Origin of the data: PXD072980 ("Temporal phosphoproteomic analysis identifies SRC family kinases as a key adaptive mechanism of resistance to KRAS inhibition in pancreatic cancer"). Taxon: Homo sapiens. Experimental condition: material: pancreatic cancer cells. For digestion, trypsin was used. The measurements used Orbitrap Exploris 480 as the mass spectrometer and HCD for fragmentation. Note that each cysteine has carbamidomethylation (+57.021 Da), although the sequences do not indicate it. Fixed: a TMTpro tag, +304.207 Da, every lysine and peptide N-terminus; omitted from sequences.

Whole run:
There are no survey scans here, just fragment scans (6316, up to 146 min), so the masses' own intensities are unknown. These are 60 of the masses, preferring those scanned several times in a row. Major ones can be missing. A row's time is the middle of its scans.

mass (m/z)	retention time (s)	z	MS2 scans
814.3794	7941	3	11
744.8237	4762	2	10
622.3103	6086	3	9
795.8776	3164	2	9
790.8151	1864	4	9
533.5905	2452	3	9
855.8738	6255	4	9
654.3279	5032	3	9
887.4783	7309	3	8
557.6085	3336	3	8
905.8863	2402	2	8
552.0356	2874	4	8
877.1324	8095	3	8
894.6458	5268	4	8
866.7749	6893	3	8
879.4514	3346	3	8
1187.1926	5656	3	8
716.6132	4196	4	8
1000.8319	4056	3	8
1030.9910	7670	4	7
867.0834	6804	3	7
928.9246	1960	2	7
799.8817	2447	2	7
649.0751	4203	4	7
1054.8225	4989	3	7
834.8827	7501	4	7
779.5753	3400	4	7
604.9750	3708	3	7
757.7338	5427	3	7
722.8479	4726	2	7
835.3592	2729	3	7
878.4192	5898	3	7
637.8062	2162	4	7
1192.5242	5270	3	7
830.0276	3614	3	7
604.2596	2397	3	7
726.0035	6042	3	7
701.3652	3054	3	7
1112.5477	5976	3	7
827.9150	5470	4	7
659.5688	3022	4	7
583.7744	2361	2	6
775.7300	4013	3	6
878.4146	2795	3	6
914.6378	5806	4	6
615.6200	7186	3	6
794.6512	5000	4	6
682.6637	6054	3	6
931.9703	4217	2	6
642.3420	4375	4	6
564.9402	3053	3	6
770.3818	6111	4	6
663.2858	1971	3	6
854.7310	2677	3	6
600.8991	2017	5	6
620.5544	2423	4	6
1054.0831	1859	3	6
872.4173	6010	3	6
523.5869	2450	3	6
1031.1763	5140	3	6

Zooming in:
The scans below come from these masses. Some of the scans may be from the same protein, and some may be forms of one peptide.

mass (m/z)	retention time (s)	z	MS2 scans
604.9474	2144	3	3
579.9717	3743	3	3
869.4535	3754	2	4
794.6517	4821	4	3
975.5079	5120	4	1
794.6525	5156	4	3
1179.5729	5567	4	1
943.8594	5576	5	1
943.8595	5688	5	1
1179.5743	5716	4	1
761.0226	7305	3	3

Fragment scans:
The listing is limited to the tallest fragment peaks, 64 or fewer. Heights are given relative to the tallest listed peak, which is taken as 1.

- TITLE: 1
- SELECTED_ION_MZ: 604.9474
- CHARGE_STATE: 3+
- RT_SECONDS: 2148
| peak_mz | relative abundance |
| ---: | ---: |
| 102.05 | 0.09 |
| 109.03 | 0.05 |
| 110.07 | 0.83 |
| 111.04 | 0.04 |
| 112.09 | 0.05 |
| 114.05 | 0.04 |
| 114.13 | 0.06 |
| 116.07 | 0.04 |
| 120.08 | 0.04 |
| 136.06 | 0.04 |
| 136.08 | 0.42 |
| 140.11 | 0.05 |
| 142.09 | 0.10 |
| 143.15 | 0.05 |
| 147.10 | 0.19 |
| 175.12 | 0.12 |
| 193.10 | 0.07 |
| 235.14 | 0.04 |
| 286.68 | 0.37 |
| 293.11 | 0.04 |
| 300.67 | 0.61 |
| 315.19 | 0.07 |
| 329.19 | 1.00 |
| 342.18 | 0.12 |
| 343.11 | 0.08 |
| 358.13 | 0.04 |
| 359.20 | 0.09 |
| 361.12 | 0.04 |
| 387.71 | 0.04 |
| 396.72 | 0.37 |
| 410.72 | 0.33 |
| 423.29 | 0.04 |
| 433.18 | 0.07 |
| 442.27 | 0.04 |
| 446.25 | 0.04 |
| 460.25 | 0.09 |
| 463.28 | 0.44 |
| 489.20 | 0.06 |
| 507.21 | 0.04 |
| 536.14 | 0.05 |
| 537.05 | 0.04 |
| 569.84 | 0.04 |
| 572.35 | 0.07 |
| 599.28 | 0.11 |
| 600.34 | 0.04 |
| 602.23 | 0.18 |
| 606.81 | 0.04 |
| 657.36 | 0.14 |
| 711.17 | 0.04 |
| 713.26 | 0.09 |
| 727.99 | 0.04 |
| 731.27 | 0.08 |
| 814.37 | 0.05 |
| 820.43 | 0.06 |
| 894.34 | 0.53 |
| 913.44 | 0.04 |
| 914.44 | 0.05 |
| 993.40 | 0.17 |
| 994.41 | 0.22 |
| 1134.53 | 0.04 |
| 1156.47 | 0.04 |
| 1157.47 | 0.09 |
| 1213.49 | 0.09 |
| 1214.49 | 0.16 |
Explained peaks: 102.05 -> immonium E, 110.07 -> immonium H, 112.09 -> immonium R-NH3, 136.08 -> immonium Y, 175.12 -> y1, 293.11 -> int YE, 300.67 -> b3^2+, 329.19 -> b4^2+, 342.18 -> y3-NH3, 359.20 -> y3, 410.72 -> b5^2+, 460.25 -> b6^2+, 463.28 -> b2, 536.14 -> int YEY[+79.9663], 572.35 -> a3, 599.28 -> p-NH3^3+, 600.34 -> b3, 602.23 -> y4, 657.36 -> b4, 713.26 -> y5-H2O, 731.27 -> y5, 820.43 -> b5, 894.34 -> y6, 993.40 -> y7, 1156.47 -> y8, 1213.49 -> y9
Potential peptides:
- TGHGYVYEY[+79.9663]PSR (very strong)

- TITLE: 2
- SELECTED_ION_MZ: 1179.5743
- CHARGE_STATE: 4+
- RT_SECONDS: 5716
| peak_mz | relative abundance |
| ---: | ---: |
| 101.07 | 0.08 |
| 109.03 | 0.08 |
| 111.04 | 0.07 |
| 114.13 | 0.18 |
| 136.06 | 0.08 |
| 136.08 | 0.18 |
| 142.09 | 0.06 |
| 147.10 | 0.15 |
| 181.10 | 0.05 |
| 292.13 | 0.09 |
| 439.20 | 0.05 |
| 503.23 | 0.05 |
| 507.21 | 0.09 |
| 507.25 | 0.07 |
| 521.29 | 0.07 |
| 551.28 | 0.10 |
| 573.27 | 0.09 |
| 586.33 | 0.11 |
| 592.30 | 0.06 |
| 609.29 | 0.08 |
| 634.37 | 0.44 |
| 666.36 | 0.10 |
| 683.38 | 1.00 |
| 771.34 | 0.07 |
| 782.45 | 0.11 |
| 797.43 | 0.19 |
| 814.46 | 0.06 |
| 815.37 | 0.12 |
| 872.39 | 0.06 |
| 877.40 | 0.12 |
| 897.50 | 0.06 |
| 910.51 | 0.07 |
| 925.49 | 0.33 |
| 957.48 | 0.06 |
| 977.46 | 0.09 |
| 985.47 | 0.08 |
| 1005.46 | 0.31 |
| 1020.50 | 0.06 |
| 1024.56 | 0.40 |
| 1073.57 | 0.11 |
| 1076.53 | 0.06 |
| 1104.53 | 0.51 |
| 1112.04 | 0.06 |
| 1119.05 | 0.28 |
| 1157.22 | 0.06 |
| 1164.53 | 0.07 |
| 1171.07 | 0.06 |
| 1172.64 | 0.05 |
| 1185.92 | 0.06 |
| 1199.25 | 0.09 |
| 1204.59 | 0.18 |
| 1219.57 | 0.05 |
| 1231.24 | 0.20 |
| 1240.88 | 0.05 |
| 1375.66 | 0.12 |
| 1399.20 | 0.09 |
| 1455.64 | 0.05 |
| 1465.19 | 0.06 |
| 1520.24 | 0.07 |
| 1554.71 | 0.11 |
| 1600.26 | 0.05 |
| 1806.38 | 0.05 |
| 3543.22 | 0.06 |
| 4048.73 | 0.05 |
Explained peaks: 101.07 -> immonium Q, 136.08 -> immonium Y, 292.13 -> int YQ, 521.29 -> b2, 573.27 -> int PPSYQ, 586.33 -> y5, 634.37 -> b3, 666.36 -> y6-NH3, 683.38 -> y6, 782.45 -> y7, 877.40 -> b4, 910.51 -> y8, 977.46 -> a5, 1005.46 -> b5, 1073.57 -> y9, 1076.53 -> a6, 1104.53 -> b6, 1119.05 -> y20^2+, 1172.64 -> y10, 1204.59 -> y32^3+, 1399.20 -> y25^2+, 1520.24 -> y27^2+, 1806.38 -> y32^2+
Potential peptides:
- DTIY[+79.9663]QVPPSYQNQGIYQVPTGHGTQEQEVYQVPPSVQR (strong)

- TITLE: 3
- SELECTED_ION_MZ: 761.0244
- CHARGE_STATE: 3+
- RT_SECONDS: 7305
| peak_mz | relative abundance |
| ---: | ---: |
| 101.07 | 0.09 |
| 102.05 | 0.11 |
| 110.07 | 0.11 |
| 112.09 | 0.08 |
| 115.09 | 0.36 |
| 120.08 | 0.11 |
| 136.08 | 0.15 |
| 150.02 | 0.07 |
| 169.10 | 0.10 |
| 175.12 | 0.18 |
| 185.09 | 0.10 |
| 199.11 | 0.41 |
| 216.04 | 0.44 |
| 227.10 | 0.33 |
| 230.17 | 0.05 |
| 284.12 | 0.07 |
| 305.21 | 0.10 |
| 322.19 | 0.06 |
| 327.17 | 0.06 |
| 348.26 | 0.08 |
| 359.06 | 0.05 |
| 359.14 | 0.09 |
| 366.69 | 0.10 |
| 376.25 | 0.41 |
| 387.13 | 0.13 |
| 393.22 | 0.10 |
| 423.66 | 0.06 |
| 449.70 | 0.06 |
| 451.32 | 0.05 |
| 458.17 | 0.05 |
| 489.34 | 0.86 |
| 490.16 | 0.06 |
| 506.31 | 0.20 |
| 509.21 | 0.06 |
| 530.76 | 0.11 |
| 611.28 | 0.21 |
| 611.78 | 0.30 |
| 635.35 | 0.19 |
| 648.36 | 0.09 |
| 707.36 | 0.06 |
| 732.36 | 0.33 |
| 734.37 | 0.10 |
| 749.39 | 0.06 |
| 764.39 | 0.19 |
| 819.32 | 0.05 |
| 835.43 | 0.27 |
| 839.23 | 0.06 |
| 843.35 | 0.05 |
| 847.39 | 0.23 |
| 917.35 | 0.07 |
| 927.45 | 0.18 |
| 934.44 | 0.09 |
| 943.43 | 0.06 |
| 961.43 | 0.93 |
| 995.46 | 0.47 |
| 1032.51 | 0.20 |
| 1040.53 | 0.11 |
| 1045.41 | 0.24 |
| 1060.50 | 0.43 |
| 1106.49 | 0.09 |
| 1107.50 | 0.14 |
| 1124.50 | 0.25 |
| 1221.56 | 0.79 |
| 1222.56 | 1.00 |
Explained peaks: 102.05 -> immonium E, 112.09 -> immonium R-NH3, 120.08 -> immonium F, 136.08 -> immonium Y, 175.12 -> y1, 199.11 -> int PE-CO, 216.04 -> immonium Y(ph), 227.10 -> int PE, 305.21 -> intact tag, 322.19 -> y2, 348.26 -> a1, 359.06 -> int Y[+79.9663]D, 376.25 -> b1, 387.13 -> int PEC, 393.22 -> y3, 458.17 -> int PECA, 489.34 -> b2, 490.16 -> int ECAE, 506.31 -> y4, 611.28 -> y10^2+, 611.78 -> y10^2+ iso1, 635.35 -> y5, 732.36 -> b3, 764.39 -> y6, 835.43 -> y7, 847.39 -> b4, 943.43 -> b5-H2O, 961.43 -> b5, 995.46 -> y8, 1032.51 -> a6, 1060.50 -> b6, 1106.49 -> y9-H2O, 1124.50 -> y9, 1221.56 -> y10, 1222.56 -> y10 iso1
Potential peptides:
- ALY[+79.9663]DNVPECAEELAFR (very strong)

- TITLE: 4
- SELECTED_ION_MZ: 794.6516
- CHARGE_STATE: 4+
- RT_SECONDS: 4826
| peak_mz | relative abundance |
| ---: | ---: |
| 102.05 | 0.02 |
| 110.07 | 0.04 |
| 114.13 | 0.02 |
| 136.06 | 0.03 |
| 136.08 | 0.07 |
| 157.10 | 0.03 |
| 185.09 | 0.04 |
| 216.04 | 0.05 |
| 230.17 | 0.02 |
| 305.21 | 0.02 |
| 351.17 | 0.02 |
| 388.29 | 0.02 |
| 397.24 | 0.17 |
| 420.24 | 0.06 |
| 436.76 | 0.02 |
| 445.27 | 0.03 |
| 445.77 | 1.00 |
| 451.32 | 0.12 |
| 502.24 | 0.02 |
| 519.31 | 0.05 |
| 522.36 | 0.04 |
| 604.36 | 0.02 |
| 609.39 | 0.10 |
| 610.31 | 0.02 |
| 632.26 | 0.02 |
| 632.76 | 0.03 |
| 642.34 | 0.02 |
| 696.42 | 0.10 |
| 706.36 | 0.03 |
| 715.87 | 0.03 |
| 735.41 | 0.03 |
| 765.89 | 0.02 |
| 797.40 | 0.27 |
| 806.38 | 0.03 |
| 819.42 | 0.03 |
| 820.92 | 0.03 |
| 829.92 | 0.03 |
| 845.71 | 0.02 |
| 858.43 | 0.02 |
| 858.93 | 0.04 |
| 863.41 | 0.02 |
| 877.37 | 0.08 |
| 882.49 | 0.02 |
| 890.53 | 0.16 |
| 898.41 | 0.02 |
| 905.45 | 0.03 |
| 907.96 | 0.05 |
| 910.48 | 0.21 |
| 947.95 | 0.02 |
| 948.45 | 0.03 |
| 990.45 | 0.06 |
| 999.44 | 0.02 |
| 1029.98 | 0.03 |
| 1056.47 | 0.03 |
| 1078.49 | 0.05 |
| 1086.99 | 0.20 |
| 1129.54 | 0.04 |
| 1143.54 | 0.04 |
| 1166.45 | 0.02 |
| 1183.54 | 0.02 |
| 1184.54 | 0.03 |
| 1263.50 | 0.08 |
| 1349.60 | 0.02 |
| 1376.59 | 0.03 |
Explained peaks: 110.07 -> immonium H, 136.08 -> immonium Y, 157.10 -> int GV, 185.09 -> int PS, 216.04 -> immonium Y(ph), 305.21 -> intact tag, 397.24 -> y5^2+, 420.24 -> b1, 436.76 -> y6-H2O^2+, 445.77 -> y6^2+, 451.32 -> y1, 519.31 -> b2, 522.36 -> y2, 609.39 -> y3, 696.42 -> y4, 706.36 -> b10-H2O^2+, 765.89 -> b11^2+, 797.40 -> b4, 820.92 -> b12-H2O^2+, 829.92 -> b12^2+, 858.43 -> b13^2+, 858.93 -> b13^2+ iso1, 882.49 -> a5, 890.53 -> y6, 907.96 -> b14^2+, 910.48 -> b5, 1078.49 -> b16-NH3^2+, 1086.99 -> b16^2+, 1143.54 -> b17^2+
Potential peptides:
- DVYDIPPSHTTQGVY[+79.9663]DIPPSSAK (strong)

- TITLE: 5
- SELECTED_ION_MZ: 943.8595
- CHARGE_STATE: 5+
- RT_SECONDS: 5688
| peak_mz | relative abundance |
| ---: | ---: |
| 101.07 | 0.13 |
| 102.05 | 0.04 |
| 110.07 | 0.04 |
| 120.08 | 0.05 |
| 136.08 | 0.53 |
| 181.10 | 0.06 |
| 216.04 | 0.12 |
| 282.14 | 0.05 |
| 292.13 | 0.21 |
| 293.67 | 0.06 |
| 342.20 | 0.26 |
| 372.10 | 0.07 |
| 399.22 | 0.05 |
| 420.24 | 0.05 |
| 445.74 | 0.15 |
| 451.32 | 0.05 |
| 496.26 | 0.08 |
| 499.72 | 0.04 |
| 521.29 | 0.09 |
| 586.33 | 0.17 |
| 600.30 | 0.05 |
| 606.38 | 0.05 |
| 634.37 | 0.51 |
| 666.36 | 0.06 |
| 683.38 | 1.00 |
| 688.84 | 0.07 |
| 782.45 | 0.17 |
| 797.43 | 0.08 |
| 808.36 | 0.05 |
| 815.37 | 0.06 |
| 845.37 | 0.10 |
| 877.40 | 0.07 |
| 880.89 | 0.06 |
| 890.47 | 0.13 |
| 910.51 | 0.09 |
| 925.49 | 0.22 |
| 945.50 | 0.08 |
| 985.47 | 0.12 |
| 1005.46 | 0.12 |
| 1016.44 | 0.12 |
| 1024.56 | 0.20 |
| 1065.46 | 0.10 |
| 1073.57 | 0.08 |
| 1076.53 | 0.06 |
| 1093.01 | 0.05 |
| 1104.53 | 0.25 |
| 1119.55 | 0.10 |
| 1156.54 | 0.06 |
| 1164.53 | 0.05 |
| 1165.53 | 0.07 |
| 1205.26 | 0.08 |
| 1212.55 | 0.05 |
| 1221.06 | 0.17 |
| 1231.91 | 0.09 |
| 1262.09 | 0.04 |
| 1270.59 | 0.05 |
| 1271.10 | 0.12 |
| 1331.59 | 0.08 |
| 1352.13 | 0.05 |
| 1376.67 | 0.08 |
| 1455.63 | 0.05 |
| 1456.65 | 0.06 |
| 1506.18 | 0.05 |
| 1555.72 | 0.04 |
Explained peaks: 101.07 -> immonium Q, 102.05 -> immonium E, 110.07 -> immonium H, 136.08 -> immonium Y, 216.04 -> immonium Y(ph), 282.14 -> int PPS, 292.13 -> int YQ, 293.67 -> y5^2+, 342.20 -> y6^2+, 372.10 -> int Y[+79.9663]Q, 420.24 -> b1, 521.29 -> b2, 586.33 -> y5, 606.38 -> a3, 634.37 -> b3, 666.36 -> y6-NH3, 683.38 -> y6, 782.45 -> y7, 797.43 -> b4, 910.51 -> y8, 925.49 -> b5, 1024.56 -> b6, 1073.57 -> y9
Potential peptides:
- DTIYQVPPSY[+79.9663]QNQGIYQVPTGHGTQEQEVYQVPPSVQR (weak)
- DTIYQVPPSYQNQGIY[+79.9663]QVPTGHGTQEQEVYQVPPSVQR (very weak)
- DTIY[+79.9663]QVPPSYQNQGIYQVPTGHGTQEQEVYQVPPSVQR (very weak)
These differ only in where the modification sits.

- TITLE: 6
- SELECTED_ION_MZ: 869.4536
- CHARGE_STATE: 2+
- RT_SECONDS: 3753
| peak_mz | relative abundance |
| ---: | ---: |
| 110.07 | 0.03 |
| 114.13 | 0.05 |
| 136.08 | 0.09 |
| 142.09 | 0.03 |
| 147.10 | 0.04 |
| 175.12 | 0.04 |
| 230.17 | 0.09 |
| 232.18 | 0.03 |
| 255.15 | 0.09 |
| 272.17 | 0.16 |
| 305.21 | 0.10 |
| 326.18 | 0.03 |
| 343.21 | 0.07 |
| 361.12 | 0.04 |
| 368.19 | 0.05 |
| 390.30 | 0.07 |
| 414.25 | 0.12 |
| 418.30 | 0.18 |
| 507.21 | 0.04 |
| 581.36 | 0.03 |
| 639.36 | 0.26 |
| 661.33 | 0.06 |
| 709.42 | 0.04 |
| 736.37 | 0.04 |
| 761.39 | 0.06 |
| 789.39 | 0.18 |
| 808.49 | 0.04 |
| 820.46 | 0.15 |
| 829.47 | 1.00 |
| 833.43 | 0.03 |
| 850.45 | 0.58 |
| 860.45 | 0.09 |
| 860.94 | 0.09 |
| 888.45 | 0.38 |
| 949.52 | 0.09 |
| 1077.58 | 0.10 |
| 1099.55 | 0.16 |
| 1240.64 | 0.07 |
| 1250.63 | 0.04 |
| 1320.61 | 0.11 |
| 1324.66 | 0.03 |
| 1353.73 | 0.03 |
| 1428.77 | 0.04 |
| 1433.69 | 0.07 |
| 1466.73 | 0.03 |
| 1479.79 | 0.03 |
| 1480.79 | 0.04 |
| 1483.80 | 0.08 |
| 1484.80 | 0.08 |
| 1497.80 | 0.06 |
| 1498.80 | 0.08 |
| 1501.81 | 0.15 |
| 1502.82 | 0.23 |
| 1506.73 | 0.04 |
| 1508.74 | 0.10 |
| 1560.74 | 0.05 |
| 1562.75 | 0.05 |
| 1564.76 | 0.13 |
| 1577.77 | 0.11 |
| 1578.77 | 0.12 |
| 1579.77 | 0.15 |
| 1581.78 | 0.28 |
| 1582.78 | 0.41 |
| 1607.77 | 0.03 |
Explained peaks: 136.08 -> immonium Y, 175.12 -> y1, 255.15 -> y2-NH3, 272.17 -> y2, 305.21 -> intact tag, 326.18 -> y3-NH3, 343.21 -> y3, 368.19 -> int PQAA, 390.30 -> a1, 414.25 -> y4, 418.30 -> b1, 639.36 -> y6, 661.33 -> b2, 736.37 -> y7-NH3, 761.39 -> a3, 789.39 -> b3, 820.46 -> p-H3PO4^2+, 833.43 -> y8-NH3, 850.45 -> y8, 860.45 -> p-H2O^2+, 860.94 -> p-NH3^2+, 888.45 -> b4, 949.52 -> y9, 1077.58 -> y10, 1099.55 -> b6, 1320.61 -> y11, 1324.66 -> b8, 1466.73 -> b10
Potential peptides:
- LY[+79.9663]QVPNPQAAPR (very strong)

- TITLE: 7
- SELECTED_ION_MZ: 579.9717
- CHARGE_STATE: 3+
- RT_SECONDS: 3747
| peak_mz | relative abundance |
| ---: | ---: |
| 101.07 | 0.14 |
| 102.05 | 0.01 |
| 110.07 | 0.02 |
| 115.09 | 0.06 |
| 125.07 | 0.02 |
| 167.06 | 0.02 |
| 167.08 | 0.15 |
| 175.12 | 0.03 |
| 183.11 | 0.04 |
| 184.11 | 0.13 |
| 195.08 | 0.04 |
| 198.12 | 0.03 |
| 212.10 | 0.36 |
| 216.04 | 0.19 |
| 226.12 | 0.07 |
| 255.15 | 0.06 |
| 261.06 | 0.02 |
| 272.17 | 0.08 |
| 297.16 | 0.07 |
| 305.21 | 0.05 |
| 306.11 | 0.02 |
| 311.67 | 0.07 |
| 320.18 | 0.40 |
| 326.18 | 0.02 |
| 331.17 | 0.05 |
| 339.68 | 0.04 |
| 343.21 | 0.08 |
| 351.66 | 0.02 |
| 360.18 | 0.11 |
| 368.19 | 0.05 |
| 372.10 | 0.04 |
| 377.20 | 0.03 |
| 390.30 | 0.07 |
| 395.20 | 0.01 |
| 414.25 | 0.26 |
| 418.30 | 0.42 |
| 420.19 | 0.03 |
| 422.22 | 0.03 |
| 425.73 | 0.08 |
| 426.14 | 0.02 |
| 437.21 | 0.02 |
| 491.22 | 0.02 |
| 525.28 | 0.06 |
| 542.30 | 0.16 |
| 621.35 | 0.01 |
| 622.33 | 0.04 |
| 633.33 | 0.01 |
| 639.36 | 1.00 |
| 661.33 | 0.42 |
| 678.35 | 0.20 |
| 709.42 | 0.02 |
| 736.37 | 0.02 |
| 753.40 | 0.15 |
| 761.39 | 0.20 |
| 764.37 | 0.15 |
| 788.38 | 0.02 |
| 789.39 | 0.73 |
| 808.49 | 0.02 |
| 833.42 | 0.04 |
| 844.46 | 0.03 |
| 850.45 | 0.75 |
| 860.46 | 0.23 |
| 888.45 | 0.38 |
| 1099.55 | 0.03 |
Same neutral mass as scan 6, in a different charge state and at about the same time. Shared peaks include scan 6's b4, b6, y1, y2, y3, y4, y6 and y8.
Explained peaks: 101.07 -> immonium Q, 175.12 -> y1, 184.11 -> int PN-CO, 198.12 -> int PQ-CO, 212.10 -> int PN, 216.04 -> immonium Y(ph), 226.12 -> int PQ, 255.15 -> y2-NH3, 272.17 -> y2, 297.16 -> int PQA, 305.21 -> intact tag, 311.67 -> y6-NH3^2+, 320.18 -> y6^2+, 326.18 -> y3-NH3, 343.21 -> y3, 368.19 -> int PQAA, 372.10 -> int Y[+79.9663]Q, 377.20 -> y7^2+, 390.30 -> a1, 414.25 -> y4, 418.30 -> b1, 425.73 -> y8^2+, 437.21 -> int PNPQ, 525.28 -> y5-NH3, 542.30 -> y5, 622.33 -> y6-NH3, 633.33 -> a2, 639.36 -> y6, 661.33 -> b2, 736.37 -> y7-NH3, 753.40 -> y7, 761.39 -> a3, 789.39 -> b3, 833.42 -> y8-NH3, 850.45 -> y8, 860.46 -> a4, 888.45 -> b4, 1099.55 -> b6
Potential peptides:
- LY[+79.9663]QVPNPQAAPR (very strong)

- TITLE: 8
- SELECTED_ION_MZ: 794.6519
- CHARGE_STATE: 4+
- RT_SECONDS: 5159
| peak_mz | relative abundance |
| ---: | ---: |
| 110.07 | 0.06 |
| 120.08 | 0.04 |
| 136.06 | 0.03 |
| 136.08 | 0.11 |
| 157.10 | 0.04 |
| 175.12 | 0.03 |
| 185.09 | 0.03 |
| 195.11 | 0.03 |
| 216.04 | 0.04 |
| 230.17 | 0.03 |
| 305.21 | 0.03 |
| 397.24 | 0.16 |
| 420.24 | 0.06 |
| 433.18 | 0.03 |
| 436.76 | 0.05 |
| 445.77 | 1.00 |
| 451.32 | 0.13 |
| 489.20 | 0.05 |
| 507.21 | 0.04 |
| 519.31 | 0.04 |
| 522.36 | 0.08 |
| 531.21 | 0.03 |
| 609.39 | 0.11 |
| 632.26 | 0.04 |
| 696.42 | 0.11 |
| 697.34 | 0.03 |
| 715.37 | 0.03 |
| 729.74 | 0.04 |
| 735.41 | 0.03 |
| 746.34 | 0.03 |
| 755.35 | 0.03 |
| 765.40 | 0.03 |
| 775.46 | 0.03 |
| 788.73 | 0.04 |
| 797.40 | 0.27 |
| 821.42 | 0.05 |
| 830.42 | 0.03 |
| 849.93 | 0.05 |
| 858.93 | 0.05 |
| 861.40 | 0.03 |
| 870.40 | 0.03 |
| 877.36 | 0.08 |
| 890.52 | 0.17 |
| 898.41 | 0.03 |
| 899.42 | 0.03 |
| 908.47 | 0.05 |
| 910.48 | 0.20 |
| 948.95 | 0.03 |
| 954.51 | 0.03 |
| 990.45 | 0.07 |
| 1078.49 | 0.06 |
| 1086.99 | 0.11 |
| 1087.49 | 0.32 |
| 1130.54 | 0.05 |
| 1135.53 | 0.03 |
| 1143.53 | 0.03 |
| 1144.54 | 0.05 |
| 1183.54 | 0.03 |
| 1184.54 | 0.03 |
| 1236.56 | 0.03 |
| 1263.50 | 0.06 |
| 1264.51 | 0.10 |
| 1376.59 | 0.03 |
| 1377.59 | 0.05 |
The same precursor as scan 4, but 6 min later. A modification may sit on another residue here, which would move the fragments between the two sites. Recurring here: scan 4's b17^2+, y1, y2, y3, y4, y5^2+, y6 and y6^2+.
Explained peaks: 110.07 -> immonium H, 136.08 -> immonium Y, 157.10 -> int GV, 185.09 -> int PS, 195.11 -> int PP, 216.04 -> immonium Y(ph), 305.21 -> intact tag, 397.24 -> y5^2+, 420.24 -> b1, 436.76 -> y6-H2O^2+, 445.77 -> y6^2+, 451.32 -> y1, 519.31 -> b2, 522.36 -> y2, 609.39 -> y3, 696.42 -> y4, 746.34 -> b10-H2O^2+, 755.35 -> b10^2+, 775.46 -> y5-H2O, 877.36 -> b4, 890.52 -> y6, 898.41 -> b13^2+, 990.45 -> b5, 1086.99 -> b16^2+, 1087.49 -> b6, 1143.53 -> b17^2+, 1183.54 -> b18-NH3^2+
Potential peptides:
- DVY[+79.9663]DIPPSHTTQGVYDIPPSSAK (strong)
- DVYDIPPSHTTQGVY[+79.9663]DIPPSSAK (very weak)
These differ only in where the modification sits.

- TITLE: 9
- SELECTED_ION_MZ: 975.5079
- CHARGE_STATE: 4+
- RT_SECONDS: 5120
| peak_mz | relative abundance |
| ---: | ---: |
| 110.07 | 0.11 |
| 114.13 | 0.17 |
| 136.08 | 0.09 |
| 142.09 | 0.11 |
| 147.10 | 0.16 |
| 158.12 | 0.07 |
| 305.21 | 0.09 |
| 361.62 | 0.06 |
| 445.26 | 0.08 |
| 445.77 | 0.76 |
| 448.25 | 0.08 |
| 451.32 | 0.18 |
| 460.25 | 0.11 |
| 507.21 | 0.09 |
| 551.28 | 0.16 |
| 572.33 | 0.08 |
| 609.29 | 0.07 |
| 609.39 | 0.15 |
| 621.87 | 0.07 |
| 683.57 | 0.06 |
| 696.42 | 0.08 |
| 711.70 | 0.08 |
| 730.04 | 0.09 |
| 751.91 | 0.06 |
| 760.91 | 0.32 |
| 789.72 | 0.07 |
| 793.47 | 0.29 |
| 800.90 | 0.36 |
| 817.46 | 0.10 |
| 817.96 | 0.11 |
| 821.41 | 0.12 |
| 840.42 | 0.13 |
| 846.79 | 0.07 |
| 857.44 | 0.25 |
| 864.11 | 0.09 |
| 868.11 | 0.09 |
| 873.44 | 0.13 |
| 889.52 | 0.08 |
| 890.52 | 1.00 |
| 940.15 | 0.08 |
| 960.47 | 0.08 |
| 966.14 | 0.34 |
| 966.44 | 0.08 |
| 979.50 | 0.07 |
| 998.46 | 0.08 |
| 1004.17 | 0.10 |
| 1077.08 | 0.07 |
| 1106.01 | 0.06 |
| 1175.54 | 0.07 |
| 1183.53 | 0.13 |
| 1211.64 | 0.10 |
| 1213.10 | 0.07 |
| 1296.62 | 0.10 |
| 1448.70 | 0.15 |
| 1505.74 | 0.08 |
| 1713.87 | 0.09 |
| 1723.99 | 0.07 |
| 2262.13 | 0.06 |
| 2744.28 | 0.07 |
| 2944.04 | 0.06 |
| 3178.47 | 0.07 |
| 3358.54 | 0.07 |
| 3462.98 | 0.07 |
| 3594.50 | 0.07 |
Compared with scan 8, the neutral mass is about 723.42 Da heavier. The peaks in common include scan 8's y1, y3, y4, y6 and y6^2+. Moved by the same mass, divided by the ion's charge: scan 8's b5 to 1713.87 (b8 here), b16^2+ to 1448.70 (b19^2+ here).
Explained peaks: 110.07 -> immonium H, 136.08 -> immonium Y, 305.21 -> intact tag, 445.77 -> y6^2+, 451.32 -> y1, 572.33 -> b4^2+, 609.39 -> y3, 621.87 -> b5^2+, 696.42 -> y4, 793.47 -> y5, 800.90 -> b7^2+, 821.41 -> b15^3+, 840.42 -> b16^3+, 857.44 -> b8^2+, 873.44 -> b17^3+, 890.52 -> y6, 966.14 -> b19^3+, 1448.70 -> b19^2+, 1713.87 -> b8
Potential peptides:
- YQKDVY[+79.9663]DIPPSHTTQGVYDIPPSSAK (moderate)
- YQKDVYDIPPSHTTQGVY[+79.9663]DIPPSSAK (very weak)
These differ only in where the modification sits.

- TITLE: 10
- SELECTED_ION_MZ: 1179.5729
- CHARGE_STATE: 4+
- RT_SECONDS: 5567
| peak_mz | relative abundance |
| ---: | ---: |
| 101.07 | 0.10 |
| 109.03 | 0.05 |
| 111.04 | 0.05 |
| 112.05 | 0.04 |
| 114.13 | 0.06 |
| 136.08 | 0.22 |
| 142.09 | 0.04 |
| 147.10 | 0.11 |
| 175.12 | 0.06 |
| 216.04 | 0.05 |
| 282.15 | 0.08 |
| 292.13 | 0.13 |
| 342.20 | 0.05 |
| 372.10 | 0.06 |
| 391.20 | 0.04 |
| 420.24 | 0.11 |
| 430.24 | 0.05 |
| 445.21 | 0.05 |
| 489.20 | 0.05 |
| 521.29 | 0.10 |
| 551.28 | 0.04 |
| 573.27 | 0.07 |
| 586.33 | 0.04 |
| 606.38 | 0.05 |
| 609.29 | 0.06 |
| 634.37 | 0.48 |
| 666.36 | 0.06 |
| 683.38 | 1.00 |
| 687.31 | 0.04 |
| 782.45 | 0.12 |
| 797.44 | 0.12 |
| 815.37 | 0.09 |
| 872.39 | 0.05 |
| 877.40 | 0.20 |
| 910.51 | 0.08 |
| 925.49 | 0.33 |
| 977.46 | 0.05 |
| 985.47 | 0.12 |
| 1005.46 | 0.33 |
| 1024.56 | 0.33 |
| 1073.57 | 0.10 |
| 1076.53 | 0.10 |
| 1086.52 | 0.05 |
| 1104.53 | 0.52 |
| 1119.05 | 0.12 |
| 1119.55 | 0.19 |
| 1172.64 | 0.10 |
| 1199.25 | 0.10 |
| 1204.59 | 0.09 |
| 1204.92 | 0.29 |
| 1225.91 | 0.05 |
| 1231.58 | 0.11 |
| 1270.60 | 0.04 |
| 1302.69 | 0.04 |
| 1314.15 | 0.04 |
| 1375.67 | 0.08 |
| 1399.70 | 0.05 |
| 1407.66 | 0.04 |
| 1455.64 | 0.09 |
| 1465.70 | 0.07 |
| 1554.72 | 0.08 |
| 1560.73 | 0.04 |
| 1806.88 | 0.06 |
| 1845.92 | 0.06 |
Same precursor as scan 2, but 2 min earlier. Recurring here: that scan's y5, y6, y7, y8, y9, y10, y20^2+ and y32^3+.
Explained peaks: 101.07 -> immonium Q, 136.08 -> immonium Y, 175.12 -> y1, 216.04 -> immonium Y(ph), 282.15 -> int PPS, 292.13 -> int YQ, 342.20 -> y6^2+, 372.10 -> int Y[+79.9663]Q, 391.20 -> int YQV, 420.24 -> b1, 445.21 -> int PPSY, 521.29 -> b2, 573.27 -> int PPSYQ, 586.33 -> y5, 606.38 -> a3, 634.37 -> b3, 666.36 -> y6-NH3, 683.38 -> y6, 687.31 -> int PPSYQN, 782.45 -> y7, 877.40 -> b4, 910.51 -> y8, 977.46 -> a5, 1005.46 -> b5, 1073.57 -> y9, 1076.53 -> a6, 1086.52 -> b6-H2O, 1104.53 -> b6, 1119.05 -> y20^2+, 1119.55 -> y20^2+ iso1, 1172.64 -> y10, 1204.59 -> y32^3+, 1204.92 -> y32^3+ iso1, 1314.15 -> y23^2+
Potential peptides:
- DTIY[+79.9663]QVPPSYQNQGIYQVPTGHGTQEQEVYQVPPSVQR (moderate)
- DTIYQVPPSY[+79.9663]QNQGIYQVPTGHGTQEQEVYQVPPSVQR (very weak)
These differ only in where the modification sits.

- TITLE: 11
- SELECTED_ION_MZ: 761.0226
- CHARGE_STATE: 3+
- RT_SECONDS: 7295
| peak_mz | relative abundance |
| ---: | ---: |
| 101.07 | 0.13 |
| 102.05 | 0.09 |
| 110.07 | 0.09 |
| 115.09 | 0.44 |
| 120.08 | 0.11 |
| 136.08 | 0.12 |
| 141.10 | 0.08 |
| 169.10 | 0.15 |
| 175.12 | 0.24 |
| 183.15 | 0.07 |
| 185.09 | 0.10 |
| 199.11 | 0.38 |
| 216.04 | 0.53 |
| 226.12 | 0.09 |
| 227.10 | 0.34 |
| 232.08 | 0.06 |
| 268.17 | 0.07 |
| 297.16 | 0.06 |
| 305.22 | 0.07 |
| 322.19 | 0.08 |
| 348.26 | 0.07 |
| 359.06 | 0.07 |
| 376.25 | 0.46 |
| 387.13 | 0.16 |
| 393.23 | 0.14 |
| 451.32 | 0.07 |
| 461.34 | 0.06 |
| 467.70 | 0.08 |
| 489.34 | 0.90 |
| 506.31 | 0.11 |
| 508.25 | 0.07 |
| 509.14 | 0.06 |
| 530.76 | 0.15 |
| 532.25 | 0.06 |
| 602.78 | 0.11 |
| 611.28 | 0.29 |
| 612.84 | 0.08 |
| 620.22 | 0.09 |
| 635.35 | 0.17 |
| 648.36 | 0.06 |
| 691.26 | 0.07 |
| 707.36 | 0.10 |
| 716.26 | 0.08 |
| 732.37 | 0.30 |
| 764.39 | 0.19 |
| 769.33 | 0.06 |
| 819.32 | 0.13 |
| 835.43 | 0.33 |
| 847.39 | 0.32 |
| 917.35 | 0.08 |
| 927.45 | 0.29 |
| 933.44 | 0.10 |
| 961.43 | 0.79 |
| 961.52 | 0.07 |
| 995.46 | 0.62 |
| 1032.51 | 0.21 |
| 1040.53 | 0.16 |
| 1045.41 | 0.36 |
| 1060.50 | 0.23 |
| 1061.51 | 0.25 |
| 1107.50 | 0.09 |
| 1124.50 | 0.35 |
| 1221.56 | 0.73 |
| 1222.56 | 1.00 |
The same precursor as scan 3 and at about the same time. Shared peaks include scan 3's y4, y5, y6, y7, y8, y9, y10 and y10^2+.
Explained peaks: 102.05 -> immonium E, 120.08 -> immonium F, 136.08 -> immonium Y, 175.12 -> y1, 199.11 -> int PE-CO, 216.04 -> immonium Y(ph), 227.10 -> int PE, 232.08 -> int CA, 305.22 -> intact tag, 322.19 -> y2, 348.26 -> a1, 359.06 -> int Y[+79.9663]D, 376.25 -> b1, 387.13 -> int PEC, 393.23 -> y3, 461.34 -> a2, 489.34 -> b2, 506.31 -> y4, 611.28 -> y10^2+, 635.35 -> y5, 716.26 -> int PECAEE, 732.37 -> b3, 764.39 -> y6, 835.43 -> y7, 847.39 -> b4, 933.44 -> a5, 961.43 -> b5, 995.46 -> y8, 1032.51 -> a6, 1060.50 -> b6, 1061.51 -> b6 iso1, 1124.50 -> y9, 1221.56 -> y10, 1222.56 -> y10 iso1
Potential peptides:
- ALY[+79.9663]DNVPECAEELAFR (very strong)

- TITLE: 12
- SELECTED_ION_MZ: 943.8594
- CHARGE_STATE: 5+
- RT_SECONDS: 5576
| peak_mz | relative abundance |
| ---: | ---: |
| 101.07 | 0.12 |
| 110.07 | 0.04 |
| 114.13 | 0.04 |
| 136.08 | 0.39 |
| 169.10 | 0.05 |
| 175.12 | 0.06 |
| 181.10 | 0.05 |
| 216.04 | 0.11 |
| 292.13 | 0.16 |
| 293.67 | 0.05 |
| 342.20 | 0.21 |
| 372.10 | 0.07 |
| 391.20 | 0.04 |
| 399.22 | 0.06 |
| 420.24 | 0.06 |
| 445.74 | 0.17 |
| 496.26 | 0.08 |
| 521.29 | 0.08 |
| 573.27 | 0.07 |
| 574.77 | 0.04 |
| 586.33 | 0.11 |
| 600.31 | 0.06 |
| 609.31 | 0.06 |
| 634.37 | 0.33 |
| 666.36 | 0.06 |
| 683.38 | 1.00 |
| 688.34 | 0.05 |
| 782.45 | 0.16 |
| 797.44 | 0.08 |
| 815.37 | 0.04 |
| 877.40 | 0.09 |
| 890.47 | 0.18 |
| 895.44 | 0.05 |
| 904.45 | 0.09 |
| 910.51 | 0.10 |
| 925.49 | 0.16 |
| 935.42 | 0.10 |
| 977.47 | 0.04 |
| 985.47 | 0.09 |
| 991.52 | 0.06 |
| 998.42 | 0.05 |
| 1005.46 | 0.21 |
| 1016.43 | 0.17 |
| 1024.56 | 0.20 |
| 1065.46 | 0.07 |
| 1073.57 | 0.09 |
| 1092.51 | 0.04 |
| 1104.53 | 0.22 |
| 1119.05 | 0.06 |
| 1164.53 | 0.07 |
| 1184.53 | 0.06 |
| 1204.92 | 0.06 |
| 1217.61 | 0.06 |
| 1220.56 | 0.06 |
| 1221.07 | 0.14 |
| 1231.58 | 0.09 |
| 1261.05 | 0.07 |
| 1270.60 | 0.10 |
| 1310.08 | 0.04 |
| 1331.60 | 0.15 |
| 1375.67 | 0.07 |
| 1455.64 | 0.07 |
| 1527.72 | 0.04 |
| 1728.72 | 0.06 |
Explained peaks: 101.07 -> immonium Q, 110.07 -> immonium H, 136.08 -> immonium Y, 175.12 -> y1, 216.04 -> immonium Y(ph), 292.13 -> int YQ, 293.67 -> y5^2+, 342.20 -> y6^2+, 372.10 -> int Y[+79.9663]Q, 391.20 -> int YQV, 420.24 -> b1, 521.29 -> b2, 586.33 -> y5, 634.37 -> b3, 666.36 -> y6-NH3, 683.38 -> y6, 782.45 -> y7, 797.44 -> b4, 910.51 -> y8, 925.49 -> b5, 1024.56 -> b6, 1073.57 -> y9, 1119.05 -> y20^2+
Potential peptides:
- DTIYQVPPSY[+79.9663]QNQGIYQVPTGHGTQEQEVYQVPPSVQR (weak)
- DTIYQVPPSYQNQGIY[+79.9663]QVPTGHGTQEQEVYQVPPSVQR (very weak)
- DTIY[+79.9663]QVPPSYQNQGIYQVPTGHGTQEQEVYQVPPSVQR (very weak)
These differ only in where the modification sits.

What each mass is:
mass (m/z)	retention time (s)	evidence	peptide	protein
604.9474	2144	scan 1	TGHGYVYEY[+79.9663]PSR	NEDD9
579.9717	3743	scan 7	LY[+79.9663]QVPNPQAAPR	NEDD9
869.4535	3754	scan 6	LY[+79.9663]QVPNPQAAPR	NEDD9
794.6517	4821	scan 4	DVYDIPPSHTTQGVY[+79.9663]DIPPSSAK	NEDD9
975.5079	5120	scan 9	YQKDVY[+79.9663]DIPPSHTTQGVYDIPPSSAK (site uncertain)	NEDD9
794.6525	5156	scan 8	DVY[+79.9663]DIPPSHTTQGVYDIPPSSAK (site uncertain)	NEDD9
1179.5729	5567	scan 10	DTIY[+79.9663]QVPPSYQNQGIYQVPTGHGTQEQEVYQVPPSVQR (site uncertain)	NEDD9
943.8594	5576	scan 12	DTIYQVPPSY[+79.9663]QNQGIYQVPTGHGTQEQEVYQVPPSVQR (site uncertain)	NEDD9
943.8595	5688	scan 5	DTIYQVPPSY[+79.9663]QNQGIYQVPTGHGTQEQEVYQVPPSVQR (only a guess)	NEDD9, if the peptide is right
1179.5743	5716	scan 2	DTIY[+79.9663]QVPPSYQNQGIYQVPTGHGTQEQEVYQVPPSVQR	NEDD9
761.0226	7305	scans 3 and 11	ALY[+79.9663]DNVPECAEELAFR	NEDD9

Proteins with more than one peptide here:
- Scans 1, 2, 3, 4, 6, 7, 8, 9, 10, 11 and 12: 6 peptides of Enhancer of filamentation 1 (NEDD9, Q14511). These scans cover residues 10-25, 91-140 and 160-197 of its 834 residues. Scan 5 may belong here too.